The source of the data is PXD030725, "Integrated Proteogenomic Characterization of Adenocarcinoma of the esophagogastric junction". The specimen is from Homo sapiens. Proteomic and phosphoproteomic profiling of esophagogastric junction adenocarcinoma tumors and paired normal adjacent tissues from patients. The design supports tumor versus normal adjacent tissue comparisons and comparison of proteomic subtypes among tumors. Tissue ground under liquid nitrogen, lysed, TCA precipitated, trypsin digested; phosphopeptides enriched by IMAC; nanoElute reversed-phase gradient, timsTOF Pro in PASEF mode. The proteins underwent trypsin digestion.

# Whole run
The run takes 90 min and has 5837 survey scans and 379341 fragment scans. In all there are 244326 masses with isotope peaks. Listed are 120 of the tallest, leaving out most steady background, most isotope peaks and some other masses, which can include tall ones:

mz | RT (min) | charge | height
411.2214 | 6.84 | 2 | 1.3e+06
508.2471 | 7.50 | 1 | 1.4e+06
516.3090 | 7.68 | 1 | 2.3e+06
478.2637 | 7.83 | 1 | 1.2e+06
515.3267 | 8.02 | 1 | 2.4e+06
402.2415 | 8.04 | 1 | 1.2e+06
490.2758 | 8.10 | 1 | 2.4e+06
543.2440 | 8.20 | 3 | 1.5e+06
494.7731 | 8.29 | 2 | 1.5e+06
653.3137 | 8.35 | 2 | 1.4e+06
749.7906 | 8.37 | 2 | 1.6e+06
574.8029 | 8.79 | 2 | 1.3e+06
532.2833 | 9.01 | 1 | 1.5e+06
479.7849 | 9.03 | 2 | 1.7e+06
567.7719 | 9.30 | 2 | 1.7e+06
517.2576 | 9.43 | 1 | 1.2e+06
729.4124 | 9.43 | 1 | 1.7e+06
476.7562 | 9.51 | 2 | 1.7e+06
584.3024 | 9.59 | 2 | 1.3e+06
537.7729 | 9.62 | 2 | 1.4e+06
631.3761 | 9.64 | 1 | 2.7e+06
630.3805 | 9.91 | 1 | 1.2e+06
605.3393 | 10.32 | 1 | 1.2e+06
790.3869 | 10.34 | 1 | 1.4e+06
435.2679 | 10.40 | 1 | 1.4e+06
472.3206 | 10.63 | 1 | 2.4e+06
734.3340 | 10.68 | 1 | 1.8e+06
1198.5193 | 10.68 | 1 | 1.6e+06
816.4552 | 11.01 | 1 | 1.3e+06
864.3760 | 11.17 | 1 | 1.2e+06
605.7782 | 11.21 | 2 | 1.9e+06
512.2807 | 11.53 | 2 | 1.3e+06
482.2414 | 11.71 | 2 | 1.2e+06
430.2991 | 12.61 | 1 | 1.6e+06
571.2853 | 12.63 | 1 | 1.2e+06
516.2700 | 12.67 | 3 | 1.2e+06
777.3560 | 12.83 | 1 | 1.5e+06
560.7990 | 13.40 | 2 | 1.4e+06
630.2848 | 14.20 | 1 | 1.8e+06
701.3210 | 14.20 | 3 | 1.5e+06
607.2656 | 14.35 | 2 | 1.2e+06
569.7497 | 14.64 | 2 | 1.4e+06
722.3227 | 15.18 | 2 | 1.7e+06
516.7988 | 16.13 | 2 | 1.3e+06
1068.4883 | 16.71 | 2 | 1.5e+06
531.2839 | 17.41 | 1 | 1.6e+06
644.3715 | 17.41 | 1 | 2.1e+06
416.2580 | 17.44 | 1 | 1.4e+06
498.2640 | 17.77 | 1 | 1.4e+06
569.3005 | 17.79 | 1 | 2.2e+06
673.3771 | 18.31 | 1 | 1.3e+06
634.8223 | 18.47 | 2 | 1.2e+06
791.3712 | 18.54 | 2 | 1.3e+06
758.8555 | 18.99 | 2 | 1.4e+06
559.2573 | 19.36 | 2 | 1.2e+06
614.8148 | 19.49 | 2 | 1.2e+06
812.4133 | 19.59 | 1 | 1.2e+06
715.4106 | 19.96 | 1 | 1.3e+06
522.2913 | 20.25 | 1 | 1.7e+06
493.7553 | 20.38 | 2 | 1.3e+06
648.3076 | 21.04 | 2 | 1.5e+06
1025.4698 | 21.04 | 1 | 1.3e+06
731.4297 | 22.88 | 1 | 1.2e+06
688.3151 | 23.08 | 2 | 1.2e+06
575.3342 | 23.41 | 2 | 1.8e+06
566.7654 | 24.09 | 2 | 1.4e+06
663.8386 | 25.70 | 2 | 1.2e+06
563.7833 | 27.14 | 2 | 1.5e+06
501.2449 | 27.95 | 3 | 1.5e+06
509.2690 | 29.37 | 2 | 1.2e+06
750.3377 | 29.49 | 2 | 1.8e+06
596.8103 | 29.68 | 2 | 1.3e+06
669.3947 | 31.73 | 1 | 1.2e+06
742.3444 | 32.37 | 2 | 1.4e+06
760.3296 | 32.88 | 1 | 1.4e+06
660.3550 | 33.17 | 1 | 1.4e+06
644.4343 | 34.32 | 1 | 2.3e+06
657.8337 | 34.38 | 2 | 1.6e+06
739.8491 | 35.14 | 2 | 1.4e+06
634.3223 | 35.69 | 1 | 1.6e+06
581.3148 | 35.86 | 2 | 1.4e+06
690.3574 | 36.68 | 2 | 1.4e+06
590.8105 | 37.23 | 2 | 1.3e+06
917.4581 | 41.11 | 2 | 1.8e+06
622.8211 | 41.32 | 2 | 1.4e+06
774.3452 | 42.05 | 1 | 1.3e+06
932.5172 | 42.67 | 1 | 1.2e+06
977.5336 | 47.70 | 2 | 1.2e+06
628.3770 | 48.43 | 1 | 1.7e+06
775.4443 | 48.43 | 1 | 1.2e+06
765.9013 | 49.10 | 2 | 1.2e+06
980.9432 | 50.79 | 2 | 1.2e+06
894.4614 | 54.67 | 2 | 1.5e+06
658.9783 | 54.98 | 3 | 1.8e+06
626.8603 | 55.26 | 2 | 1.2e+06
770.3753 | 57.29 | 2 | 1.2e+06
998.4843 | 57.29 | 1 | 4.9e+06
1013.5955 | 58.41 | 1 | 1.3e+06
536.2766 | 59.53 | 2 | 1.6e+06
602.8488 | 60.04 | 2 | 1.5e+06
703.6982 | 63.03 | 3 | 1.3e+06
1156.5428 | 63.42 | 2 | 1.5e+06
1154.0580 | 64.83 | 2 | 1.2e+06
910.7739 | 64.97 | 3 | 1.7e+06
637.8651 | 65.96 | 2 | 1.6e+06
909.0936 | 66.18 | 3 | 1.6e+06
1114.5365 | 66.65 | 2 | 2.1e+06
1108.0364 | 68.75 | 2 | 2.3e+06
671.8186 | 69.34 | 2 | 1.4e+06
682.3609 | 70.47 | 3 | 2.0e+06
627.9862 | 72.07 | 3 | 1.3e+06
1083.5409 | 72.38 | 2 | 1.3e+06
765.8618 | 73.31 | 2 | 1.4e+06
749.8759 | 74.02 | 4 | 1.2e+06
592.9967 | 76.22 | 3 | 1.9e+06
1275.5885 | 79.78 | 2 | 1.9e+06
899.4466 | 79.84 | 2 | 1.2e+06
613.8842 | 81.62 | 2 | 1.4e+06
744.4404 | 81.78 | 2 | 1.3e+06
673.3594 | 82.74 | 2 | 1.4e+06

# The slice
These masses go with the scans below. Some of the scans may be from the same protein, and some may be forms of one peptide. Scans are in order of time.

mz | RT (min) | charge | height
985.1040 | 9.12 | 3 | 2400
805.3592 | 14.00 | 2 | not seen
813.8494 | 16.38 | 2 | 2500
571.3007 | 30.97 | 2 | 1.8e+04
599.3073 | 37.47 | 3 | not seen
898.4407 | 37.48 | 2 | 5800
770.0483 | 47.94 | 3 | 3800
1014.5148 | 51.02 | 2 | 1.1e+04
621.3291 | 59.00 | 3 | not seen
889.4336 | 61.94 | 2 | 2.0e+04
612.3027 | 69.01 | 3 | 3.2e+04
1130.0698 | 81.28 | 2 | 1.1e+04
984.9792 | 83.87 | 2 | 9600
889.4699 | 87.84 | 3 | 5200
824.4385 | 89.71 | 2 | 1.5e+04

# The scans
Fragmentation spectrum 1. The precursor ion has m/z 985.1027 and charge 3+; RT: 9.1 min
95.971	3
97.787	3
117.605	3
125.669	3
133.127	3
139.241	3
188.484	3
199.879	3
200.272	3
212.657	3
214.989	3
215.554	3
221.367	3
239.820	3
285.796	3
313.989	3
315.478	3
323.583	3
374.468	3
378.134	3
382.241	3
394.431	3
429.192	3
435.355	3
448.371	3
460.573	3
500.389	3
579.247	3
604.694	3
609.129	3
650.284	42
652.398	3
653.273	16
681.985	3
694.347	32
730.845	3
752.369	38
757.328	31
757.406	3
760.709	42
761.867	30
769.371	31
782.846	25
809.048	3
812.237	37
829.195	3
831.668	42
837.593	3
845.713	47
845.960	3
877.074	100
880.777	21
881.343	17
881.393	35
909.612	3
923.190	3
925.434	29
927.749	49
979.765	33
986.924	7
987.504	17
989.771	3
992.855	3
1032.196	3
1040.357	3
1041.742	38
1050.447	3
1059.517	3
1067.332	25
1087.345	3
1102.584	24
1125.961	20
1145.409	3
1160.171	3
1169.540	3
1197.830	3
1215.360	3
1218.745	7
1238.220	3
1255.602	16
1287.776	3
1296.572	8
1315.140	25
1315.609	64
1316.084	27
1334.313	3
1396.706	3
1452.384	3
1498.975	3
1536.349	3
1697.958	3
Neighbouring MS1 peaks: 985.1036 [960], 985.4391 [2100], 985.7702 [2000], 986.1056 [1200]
Candidate peptides: not identified

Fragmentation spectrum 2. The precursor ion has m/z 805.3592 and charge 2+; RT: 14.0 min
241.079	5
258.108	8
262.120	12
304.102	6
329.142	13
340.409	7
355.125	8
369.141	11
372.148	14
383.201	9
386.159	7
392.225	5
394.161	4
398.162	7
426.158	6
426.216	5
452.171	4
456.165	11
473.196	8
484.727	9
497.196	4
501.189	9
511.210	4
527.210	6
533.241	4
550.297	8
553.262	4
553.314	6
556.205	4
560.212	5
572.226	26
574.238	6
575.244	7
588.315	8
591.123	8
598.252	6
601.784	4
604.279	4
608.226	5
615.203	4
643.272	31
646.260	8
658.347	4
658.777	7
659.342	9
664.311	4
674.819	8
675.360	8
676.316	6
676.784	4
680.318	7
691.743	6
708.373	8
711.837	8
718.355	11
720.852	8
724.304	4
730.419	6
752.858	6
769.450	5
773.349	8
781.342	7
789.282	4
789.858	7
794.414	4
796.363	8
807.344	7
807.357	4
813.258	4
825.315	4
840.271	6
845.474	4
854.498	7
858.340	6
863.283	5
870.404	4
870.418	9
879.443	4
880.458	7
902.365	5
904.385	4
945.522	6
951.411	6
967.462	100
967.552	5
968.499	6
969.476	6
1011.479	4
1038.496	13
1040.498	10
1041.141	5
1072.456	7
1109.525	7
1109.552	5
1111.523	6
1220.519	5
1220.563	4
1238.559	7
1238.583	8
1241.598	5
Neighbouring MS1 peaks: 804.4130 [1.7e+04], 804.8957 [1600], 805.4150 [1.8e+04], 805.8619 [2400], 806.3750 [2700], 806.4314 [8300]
Candidate peptides:
1. DQQEAAPPGSVDHMK	0.90
Peak labels:
y9	967.462
b6	643.272
b5	572.226
b3	372.148
internal QEA	329.142
y10	1038.496
y8	870.418
b4	501.189
y13-H2O^2	674.819
y12	1238.583
y7	773.349
b3-NH3	355.125
precursor-H2O^2	796.363
a4	473.196
y11	1109.552
internal PPGSVD	553.262
y12-H2O	1220.563

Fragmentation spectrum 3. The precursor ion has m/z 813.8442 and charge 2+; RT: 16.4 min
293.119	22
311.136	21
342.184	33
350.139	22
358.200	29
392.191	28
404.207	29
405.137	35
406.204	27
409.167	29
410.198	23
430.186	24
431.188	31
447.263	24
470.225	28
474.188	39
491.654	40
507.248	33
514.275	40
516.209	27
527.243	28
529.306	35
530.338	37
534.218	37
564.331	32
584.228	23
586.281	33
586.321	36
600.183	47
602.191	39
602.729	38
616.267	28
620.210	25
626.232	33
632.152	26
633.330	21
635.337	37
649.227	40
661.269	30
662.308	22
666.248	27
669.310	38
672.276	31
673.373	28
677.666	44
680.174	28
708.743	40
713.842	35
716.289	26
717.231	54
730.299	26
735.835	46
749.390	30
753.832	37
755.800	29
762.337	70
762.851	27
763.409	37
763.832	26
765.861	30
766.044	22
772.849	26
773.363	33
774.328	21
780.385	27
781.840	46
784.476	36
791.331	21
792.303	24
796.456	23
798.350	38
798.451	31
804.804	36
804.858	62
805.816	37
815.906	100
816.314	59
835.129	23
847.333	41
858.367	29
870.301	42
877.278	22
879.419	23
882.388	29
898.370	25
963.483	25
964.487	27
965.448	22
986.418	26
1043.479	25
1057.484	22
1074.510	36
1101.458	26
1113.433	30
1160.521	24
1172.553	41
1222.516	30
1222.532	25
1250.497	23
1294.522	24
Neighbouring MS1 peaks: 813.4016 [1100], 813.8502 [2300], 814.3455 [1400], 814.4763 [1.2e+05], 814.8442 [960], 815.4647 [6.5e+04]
Candidate peptides:
1. M[+15.9949]EKEEMEEELGEK	0.90
Peak labels:
precursor-H2O^2	804.858
b4	534.218
y10	1222.516
b4-CH4SO	470.225
b4-H2O	516.209
b10	1294.522

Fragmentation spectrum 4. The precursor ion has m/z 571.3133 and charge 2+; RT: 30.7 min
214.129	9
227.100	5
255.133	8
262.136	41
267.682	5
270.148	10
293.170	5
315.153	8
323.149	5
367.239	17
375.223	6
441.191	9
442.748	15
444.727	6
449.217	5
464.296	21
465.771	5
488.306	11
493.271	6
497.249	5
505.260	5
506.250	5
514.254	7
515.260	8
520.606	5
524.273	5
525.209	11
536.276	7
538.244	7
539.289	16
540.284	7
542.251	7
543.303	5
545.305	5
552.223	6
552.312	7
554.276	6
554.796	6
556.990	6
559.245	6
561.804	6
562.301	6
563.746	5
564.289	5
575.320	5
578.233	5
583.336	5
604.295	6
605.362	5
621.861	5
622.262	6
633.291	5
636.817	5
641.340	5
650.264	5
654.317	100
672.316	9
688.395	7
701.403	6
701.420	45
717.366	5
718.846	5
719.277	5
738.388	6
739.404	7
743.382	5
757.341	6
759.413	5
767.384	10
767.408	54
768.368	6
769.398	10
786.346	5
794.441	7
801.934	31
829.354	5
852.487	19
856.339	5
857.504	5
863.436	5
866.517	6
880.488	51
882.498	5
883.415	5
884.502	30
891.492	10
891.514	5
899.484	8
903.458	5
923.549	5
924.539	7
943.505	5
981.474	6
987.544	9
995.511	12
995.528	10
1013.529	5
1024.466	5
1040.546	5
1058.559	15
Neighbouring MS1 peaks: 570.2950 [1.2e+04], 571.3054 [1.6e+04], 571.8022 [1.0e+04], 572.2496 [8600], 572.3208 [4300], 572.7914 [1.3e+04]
Candidate peptides:
1. GRPLDDIIDK	0.99
Peak labels:
b6	654.317
b7	767.408
b8	880.488
y2	262.136
a8	852.487
b5	539.289
b9	995.511
y4	488.306
b5^2	270.148
b2	214.129
a7	739.404
internal PLDDI	554.276
precursor-H2O^2	562.301
y3	375.223
b3-H2O	293.170

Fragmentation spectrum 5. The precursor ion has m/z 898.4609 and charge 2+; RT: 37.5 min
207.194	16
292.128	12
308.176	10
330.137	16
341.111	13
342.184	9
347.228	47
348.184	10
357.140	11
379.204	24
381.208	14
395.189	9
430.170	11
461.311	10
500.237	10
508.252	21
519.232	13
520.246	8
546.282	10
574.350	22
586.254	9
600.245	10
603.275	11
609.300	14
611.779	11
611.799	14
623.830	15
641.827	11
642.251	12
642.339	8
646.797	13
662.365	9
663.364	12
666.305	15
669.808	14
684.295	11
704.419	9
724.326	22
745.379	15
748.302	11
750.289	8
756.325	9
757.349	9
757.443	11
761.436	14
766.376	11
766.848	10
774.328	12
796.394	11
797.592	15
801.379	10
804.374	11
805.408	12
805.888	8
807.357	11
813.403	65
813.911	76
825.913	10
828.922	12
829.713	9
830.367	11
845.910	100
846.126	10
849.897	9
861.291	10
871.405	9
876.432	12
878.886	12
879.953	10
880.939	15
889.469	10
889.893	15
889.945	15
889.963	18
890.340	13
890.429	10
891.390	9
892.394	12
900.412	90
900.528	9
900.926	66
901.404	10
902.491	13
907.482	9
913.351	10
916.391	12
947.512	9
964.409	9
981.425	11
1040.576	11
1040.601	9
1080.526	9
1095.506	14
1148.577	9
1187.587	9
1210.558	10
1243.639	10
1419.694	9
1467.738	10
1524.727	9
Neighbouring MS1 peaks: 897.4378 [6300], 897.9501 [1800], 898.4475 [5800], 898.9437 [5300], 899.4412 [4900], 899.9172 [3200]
Candidate peptides:
1. LGHAETDEQLQNIISK	0.99
Peak labels:
y14^2 13C	813.911
y14^2	813.403
y3	347.228
b4	379.204
b7	724.326
y5	574.350
b5	508.252
precursor-H2O^2 13C	889.963
precursor-NH3^2	889.945
b6	609.300
b11-NH3^2	603.275
b9	981.425
b11^2	611.779
precursor-H2O^2	889.469
b3	308.176
b9-NH3	964.409

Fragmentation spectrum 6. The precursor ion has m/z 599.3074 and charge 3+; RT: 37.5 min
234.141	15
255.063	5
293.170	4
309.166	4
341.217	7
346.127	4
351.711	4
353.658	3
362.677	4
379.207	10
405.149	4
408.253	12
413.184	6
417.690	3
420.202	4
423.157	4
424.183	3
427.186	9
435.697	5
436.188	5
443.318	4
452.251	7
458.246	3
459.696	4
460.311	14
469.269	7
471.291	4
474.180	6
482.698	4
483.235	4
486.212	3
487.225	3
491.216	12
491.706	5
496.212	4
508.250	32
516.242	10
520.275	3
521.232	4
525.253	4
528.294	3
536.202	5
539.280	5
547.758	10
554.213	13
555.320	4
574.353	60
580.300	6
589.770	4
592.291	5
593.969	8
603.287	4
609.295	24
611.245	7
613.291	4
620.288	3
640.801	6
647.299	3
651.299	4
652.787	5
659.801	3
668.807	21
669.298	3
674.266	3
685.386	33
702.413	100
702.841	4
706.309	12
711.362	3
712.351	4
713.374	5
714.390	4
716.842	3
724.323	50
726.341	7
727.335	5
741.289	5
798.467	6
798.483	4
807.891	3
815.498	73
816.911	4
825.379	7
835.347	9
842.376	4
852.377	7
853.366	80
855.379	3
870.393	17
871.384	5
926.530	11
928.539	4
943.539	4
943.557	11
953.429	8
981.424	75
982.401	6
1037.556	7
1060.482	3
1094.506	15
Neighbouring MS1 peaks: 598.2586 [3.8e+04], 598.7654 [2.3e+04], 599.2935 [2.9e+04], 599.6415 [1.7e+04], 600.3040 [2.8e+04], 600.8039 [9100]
Same neutral mass as scan 5, at another charge and at about the same time. Shared peaks include scan 5's b4, b5, b6, b7, b9 and y5.
Candidate peptides:
1. LGHAETDEQLQNIISK	0.99
Peak labels:
y6	702.413
b8	853.366
b9	981.424
y7	815.498
y5	574.353
b7	724.323
y6-NH3	685.386
b5	508.250
b6	609.295
b12^2	668.807
b10	1094.506
y2	234.141
y4	460.311
b7-H2O	706.309
y7^2	408.253
b9^2	491.216
y8	943.557
y8-NH3	926.530
b10^2	547.758
b4	379.207
b8^2	427.186
a9	953.429
internal NII	341.217
y7-NH3	798.467
internal TDEQ	474.180
y6^2	351.711
b9-NH3^2	482.698
b7-H2O^2	353.658
y9-NH3^2	528.294
b13-NH3^2	716.842
b12-H2O^2	659.801

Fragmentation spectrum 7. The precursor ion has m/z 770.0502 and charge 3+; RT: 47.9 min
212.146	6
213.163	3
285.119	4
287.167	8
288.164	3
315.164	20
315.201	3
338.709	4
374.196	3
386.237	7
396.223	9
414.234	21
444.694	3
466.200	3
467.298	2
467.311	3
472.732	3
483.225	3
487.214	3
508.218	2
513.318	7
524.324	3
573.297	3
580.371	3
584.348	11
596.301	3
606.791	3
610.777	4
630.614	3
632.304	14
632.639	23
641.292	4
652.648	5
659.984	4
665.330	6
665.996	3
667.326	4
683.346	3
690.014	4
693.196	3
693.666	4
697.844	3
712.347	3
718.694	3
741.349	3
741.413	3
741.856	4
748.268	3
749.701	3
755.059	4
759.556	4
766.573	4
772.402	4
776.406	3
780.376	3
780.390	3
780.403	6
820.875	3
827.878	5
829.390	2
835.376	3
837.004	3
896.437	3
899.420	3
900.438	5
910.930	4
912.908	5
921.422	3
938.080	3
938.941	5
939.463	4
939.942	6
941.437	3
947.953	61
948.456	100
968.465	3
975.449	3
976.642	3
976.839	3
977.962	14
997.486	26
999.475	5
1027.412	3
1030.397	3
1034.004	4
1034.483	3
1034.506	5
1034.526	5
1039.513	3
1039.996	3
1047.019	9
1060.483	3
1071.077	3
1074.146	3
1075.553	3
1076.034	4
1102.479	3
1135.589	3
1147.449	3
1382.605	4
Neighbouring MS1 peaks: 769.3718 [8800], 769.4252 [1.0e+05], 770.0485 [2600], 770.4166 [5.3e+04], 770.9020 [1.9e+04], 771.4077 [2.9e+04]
Candidate peptides:
1. SAGVVPTSQSLADMQDHAPAIGR	0.90
Peak labels:
y18^2 13C	948.456
y18^2	947.953
y19^2	997.486
b5	414.234
b4	315.164
y12-H2O^2	632.304
y6	584.348
y20^2	1047.019
b5-H2O	396.223
y5	513.318
a5	386.237
y18-H2O^2	938.941
y12^2	641.292
y14^2 13C	741.856
y13^2	697.844
y14^2	741.349
b10-H2O	896.437
y17^2	899.420

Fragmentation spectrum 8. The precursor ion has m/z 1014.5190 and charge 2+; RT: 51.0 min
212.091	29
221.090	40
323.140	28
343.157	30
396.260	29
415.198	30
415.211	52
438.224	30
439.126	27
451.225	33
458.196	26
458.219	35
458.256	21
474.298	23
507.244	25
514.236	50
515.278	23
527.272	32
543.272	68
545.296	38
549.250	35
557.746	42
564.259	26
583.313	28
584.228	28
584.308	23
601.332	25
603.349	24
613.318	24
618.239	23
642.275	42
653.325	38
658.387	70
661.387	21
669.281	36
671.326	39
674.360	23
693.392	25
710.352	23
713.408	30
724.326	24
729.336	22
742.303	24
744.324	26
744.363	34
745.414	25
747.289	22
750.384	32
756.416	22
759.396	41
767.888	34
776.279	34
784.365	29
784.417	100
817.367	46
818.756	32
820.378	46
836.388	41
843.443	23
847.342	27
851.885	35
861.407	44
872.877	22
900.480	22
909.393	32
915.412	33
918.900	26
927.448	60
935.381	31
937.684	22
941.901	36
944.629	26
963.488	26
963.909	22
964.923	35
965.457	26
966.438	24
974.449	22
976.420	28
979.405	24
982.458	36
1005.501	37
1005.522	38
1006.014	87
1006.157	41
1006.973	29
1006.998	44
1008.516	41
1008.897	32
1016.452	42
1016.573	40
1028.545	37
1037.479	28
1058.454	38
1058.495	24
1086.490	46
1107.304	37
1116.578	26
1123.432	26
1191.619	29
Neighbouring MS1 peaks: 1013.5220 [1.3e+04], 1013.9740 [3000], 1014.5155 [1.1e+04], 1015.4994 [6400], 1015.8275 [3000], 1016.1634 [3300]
Candidate peptides:
1. PSASLSQLESQNQLLQER	0.50
2. another sequence or form	0.50
Peak labels:
b8	784.417
precursor-NH3^2	1006.014
y5	658.387
b6	543.272
b7	671.326
precursor-H2O^2	1005.522
b7-H2O	653.325
y4	545.296
y8	1028.545
b10-H2O	982.458
b4	343.157
b5-H2O	438.224
y3-NH3	415.198
a6	515.278
y14^2	843.443
a8	756.416
y7	900.480

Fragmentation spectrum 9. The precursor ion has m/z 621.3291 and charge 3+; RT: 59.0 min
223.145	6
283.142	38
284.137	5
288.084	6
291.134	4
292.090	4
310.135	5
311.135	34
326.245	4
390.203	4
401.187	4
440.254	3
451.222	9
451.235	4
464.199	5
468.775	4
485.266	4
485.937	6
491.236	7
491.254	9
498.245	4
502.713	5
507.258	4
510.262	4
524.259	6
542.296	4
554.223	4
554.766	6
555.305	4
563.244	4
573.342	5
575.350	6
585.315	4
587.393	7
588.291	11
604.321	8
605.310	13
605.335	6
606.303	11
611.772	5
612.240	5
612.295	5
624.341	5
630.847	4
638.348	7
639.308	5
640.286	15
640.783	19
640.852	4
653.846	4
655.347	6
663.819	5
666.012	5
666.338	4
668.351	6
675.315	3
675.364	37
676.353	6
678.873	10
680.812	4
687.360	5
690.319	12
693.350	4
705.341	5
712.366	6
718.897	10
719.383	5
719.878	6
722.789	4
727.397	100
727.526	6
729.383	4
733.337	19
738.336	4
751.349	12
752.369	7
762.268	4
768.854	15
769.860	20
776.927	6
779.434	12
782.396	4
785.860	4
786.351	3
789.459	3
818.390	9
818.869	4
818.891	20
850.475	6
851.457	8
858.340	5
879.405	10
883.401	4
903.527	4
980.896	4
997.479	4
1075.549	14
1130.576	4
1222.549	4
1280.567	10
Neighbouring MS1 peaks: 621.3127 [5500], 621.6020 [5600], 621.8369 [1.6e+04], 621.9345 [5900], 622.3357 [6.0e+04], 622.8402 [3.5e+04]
Candidate peptides:
1. LLVASVGDDLQYHFER	0.90
Peak labels:
y10^2 13C	640.783
y12^2	733.337
y10^2	640.286
y13^2	768.854
y5	751.349
y4	588.291
y6	879.405
y14^2	818.390
y9^2	611.772
y11-H2O^2	680.812
y3	451.235
b3	326.245
y9	1222.549

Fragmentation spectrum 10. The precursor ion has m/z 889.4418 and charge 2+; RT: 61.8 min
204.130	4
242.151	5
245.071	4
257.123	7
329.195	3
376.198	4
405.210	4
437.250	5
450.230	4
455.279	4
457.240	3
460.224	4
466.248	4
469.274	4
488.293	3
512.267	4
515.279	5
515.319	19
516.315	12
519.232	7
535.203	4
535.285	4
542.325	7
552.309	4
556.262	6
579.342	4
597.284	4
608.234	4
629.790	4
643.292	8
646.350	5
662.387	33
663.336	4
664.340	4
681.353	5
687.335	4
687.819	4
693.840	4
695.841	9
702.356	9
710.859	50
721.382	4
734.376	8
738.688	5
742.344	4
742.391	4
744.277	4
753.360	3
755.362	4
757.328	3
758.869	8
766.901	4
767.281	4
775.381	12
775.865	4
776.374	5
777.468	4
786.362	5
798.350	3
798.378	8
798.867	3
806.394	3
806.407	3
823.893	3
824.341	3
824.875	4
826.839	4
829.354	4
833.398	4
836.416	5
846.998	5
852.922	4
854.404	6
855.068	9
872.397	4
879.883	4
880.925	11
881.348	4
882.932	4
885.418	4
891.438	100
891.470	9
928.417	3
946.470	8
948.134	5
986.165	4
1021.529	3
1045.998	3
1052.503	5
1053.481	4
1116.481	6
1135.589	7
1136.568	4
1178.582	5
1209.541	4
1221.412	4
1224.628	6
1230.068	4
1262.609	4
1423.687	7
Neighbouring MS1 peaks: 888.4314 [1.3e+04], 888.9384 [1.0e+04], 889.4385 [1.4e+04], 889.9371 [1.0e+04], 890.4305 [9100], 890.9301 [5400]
Candidate peptides:
1. IDEPTSNMDIFPTVAK	0.90
Peak labels:
y13^2	710.859
y6	662.387
y5	515.319
y14^2	775.381
precursor-NH3^2	880.925
y13-NH3^2	702.356
b6	643.292
y10	1135.589
b5	556.262
b10	1116.481
b7	757.328
y9	1021.529
y15-H2O^2	823.893

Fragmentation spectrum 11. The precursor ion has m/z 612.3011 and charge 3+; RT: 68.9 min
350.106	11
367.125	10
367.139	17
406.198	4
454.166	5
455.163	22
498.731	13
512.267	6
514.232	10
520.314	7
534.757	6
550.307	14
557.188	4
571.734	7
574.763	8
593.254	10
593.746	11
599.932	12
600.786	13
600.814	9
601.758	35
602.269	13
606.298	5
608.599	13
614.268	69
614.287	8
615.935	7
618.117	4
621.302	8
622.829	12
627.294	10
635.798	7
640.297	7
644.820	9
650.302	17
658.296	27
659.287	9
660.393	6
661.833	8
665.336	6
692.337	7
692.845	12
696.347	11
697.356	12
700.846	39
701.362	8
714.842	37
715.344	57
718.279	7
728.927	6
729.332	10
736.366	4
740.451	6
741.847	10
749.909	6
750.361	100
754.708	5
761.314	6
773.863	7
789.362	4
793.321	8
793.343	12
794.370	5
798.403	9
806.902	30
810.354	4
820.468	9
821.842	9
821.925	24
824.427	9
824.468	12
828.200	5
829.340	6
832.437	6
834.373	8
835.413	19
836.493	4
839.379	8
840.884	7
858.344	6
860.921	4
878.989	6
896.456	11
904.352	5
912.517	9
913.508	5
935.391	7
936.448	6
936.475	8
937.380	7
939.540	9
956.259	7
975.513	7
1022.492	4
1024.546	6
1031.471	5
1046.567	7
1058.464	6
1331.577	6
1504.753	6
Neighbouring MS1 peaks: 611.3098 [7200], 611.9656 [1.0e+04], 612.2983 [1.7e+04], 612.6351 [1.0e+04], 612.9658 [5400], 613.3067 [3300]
Candidate peptides:
1. DNHSPEIQHGSLLALGF	0.99
Peak labels:
b14^2	750.361
b13^2 13C	715.344
b13^2	714.842
b11^2	601.758
b15^2	806.902
b12^2	658.296
b16^2	835.413
b7	793.343
b3-NH3	350.106
b14-NH3^2	741.847
y5	520.314
b9	1058.464
y10-H2O	1024.546
b4	454.166
precursor-H2O^3	606.298

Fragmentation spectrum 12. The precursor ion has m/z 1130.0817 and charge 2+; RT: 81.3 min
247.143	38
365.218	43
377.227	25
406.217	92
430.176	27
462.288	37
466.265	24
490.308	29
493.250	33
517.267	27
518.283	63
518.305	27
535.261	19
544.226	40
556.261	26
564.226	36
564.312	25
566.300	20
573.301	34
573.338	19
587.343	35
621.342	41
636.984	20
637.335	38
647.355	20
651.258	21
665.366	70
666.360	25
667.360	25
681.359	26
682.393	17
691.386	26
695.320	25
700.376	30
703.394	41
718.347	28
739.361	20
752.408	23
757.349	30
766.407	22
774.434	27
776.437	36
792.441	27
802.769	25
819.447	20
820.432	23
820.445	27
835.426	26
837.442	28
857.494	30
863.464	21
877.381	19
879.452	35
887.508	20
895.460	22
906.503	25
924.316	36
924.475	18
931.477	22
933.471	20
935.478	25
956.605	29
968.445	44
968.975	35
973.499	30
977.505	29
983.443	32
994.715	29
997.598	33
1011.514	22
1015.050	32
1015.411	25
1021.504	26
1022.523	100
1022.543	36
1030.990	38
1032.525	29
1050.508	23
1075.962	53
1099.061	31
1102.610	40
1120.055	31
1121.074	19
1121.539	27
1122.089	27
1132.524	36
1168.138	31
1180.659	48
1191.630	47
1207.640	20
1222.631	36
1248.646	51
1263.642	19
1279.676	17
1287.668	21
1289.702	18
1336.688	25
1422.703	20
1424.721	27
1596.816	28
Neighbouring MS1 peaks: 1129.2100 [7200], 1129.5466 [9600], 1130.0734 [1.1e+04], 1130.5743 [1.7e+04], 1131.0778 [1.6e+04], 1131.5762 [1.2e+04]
Candidate peptides:
1. TGVFLFTASSGGLPTDEITFAK	0.90
Peak labels:
b6	665.366
y12	1248.646
y11	1191.630
y3	365.218
b8	837.442
b5	518.305
y9	1021.504
y4	466.265
b11-H2O	1050.508
b7	766.407
b10	1011.514
b6-H2O	647.355
b8-H2O	819.447
y14	1422.703
precursor-H2O^2	1121.074
b9	924.475

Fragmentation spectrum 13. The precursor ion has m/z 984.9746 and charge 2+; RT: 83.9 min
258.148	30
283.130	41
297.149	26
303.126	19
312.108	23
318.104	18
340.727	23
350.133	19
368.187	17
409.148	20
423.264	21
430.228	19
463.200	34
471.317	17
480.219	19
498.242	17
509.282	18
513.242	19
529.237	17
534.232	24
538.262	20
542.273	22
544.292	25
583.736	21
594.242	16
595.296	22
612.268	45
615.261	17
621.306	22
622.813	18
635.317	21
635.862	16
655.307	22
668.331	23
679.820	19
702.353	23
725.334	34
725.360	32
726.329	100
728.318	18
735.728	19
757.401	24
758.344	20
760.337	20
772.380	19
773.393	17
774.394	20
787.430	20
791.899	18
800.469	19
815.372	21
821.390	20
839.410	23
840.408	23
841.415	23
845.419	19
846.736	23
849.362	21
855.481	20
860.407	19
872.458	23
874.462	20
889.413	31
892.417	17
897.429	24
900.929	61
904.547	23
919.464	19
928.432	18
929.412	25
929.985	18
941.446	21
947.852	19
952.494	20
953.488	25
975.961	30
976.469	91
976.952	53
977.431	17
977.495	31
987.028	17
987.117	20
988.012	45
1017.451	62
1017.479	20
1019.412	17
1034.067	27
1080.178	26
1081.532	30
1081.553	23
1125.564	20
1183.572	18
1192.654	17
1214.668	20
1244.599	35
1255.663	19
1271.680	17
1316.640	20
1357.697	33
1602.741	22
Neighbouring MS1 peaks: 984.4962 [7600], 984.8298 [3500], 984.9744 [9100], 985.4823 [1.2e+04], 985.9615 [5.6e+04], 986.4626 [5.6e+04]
Candidate peptides:
1. PAQAEDLYEILDSFTEK	0.99
Peak labels:
y6	726.329
precursor-NH3^2	976.469
b9	1017.451
y15^2	900.929
b6	612.268
y10	1244.599
b7	725.334
y11	1357.697
precursor-H2O^2	975.961
y9	1081.532
y2-H2O	258.148
y7 13C2	841.415
y7	839.410
y7 13C	840.408
y8	952.494
y7-H2O	821.390
internal DSF	350.133
y10^2	622.813
b4	368.187
y15-NH3^2	892.417
b6-H2O	594.242

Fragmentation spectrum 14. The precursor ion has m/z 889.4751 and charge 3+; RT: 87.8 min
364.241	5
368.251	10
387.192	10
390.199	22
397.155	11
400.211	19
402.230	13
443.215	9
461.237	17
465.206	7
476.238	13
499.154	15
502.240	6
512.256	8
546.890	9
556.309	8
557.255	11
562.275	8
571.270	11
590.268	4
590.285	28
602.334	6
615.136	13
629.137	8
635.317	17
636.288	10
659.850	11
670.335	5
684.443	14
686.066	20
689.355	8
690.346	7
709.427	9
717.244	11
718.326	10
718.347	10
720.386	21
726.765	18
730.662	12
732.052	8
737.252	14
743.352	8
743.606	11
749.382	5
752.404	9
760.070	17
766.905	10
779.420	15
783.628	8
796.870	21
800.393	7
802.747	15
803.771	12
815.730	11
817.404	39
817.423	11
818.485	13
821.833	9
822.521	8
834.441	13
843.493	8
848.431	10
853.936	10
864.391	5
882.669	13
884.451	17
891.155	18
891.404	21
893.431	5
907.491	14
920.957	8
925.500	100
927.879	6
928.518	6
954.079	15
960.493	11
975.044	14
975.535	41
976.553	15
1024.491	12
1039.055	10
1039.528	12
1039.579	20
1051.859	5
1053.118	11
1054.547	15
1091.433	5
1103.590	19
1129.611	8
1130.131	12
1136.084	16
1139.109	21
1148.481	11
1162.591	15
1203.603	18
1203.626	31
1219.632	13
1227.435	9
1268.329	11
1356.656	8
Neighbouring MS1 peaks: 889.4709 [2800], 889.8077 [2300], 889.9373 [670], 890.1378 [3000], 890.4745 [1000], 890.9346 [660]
Candidate peptides:
1. FIEAEQVPELEAVLHLVIASSDTR	0.90
Peak labels:
y17^2	925.500
b7	817.404
y22^2	1203.626
b5	590.285
b3	390.199
y21^2	1139.109
y20^2	1103.590
b4	461.237
y22^3	802.747
y18^2	975.044
y6	636.288
b6	718.347
y8	848.431
y19^2	1039.055
internal IEAE	443.215
b21-H2O^2	1129.611
b12	1356.656
a6	690.346
b7-NH3	800.393
y7	749.382

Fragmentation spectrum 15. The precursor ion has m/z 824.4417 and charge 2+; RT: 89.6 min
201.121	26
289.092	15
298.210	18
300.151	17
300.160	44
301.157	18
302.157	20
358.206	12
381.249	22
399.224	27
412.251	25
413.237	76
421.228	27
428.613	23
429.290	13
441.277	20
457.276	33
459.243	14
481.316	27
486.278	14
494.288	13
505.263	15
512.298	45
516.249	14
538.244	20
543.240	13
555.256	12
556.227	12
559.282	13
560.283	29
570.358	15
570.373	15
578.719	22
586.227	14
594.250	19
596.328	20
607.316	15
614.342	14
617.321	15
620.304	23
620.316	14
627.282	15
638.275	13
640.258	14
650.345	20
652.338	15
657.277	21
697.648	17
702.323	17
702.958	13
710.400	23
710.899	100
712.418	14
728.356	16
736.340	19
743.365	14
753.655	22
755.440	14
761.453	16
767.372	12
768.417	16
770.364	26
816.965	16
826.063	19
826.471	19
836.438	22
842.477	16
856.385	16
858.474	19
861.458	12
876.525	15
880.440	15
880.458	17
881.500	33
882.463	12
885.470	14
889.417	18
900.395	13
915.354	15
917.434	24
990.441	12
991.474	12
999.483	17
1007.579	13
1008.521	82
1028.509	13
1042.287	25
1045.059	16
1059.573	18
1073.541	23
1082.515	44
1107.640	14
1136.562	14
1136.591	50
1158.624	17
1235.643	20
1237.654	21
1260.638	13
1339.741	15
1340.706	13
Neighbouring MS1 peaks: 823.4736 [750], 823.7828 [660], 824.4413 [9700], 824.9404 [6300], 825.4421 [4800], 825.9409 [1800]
Candidate peptides:
1. DIALVQQLFEALC[+57.0215]K	0.99
Peak labels:
y8	1008.521
b4	413.237
y9	1136.591
b5	512.298
b3	300.160
b8	881.500
y9-NH3^2	560.283
a2	201.121
y5	620.304
y12^2	710.400
y10	1235.643
internal IAL	298.210
y7	880.458
b7	768.417
b5-H2O	494.288
y6	767.372
y8-NH3	991.474

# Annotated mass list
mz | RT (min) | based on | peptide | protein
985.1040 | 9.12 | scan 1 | unassigned | -
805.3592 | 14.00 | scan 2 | DQQEAAPPGSVDHMK | CGN
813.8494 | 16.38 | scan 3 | M[+15.9949]EKEEMEEELGEK | CGN
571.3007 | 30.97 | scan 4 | GRPLDDIIDK | ECPAS
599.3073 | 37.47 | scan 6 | LGHAETDEQLQNIISK | ECPAS
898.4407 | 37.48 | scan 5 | LGHAETDEQLQNIISK | ECPAS
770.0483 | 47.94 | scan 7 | SAGVVPTSQSLADMQDHAPAIGR | ECPAS
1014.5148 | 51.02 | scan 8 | PSASLSQLESQNQLLQER (uncertain) | CGN, if the peptide is right
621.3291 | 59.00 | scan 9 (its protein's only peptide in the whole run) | LLVASVGDDLQYHFER | BLZF1 (rests on one peptide)
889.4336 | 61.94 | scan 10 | IDEPTSNMDIFPTVAK | STS
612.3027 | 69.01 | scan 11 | DNHSPEIQHGSLLALGF | ECPAS
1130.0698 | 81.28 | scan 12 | TGVFLFTASSGGLPTDEITFAK | STS
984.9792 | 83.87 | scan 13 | PAQAEDLYEILDSFTEK | SH3YL1
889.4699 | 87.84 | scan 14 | FIEAEQVPELEAVLHLVIASSDTR | ECPAS
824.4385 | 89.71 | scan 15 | DIALVQQLFEALC[+57.0215]K | ECPAS

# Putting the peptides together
- Scans 2 and 3: 2 peptides of Cingulin (CGN, Q9P2M7). These scans cover residues 301-315 and 594-606 of its 1203 residues. Scan 8 may belong here too.
- Scans 4, 5, 6, 7, 11, 14 and 15: 6 peptides of Proteasome adapter and scaffold protein ECM29 (ECPAS, Q5VYK3). These scans cover residues 23-38, 250-273, 437-450, 606-628, 742-758 and 1192-1201 of its 1845 residues.
- Scans 10 and 12: 2 peptides of Steryl-sulfatase (STS, P08842). These scans cover residues 99-120 and 394-409 of its 583 residues.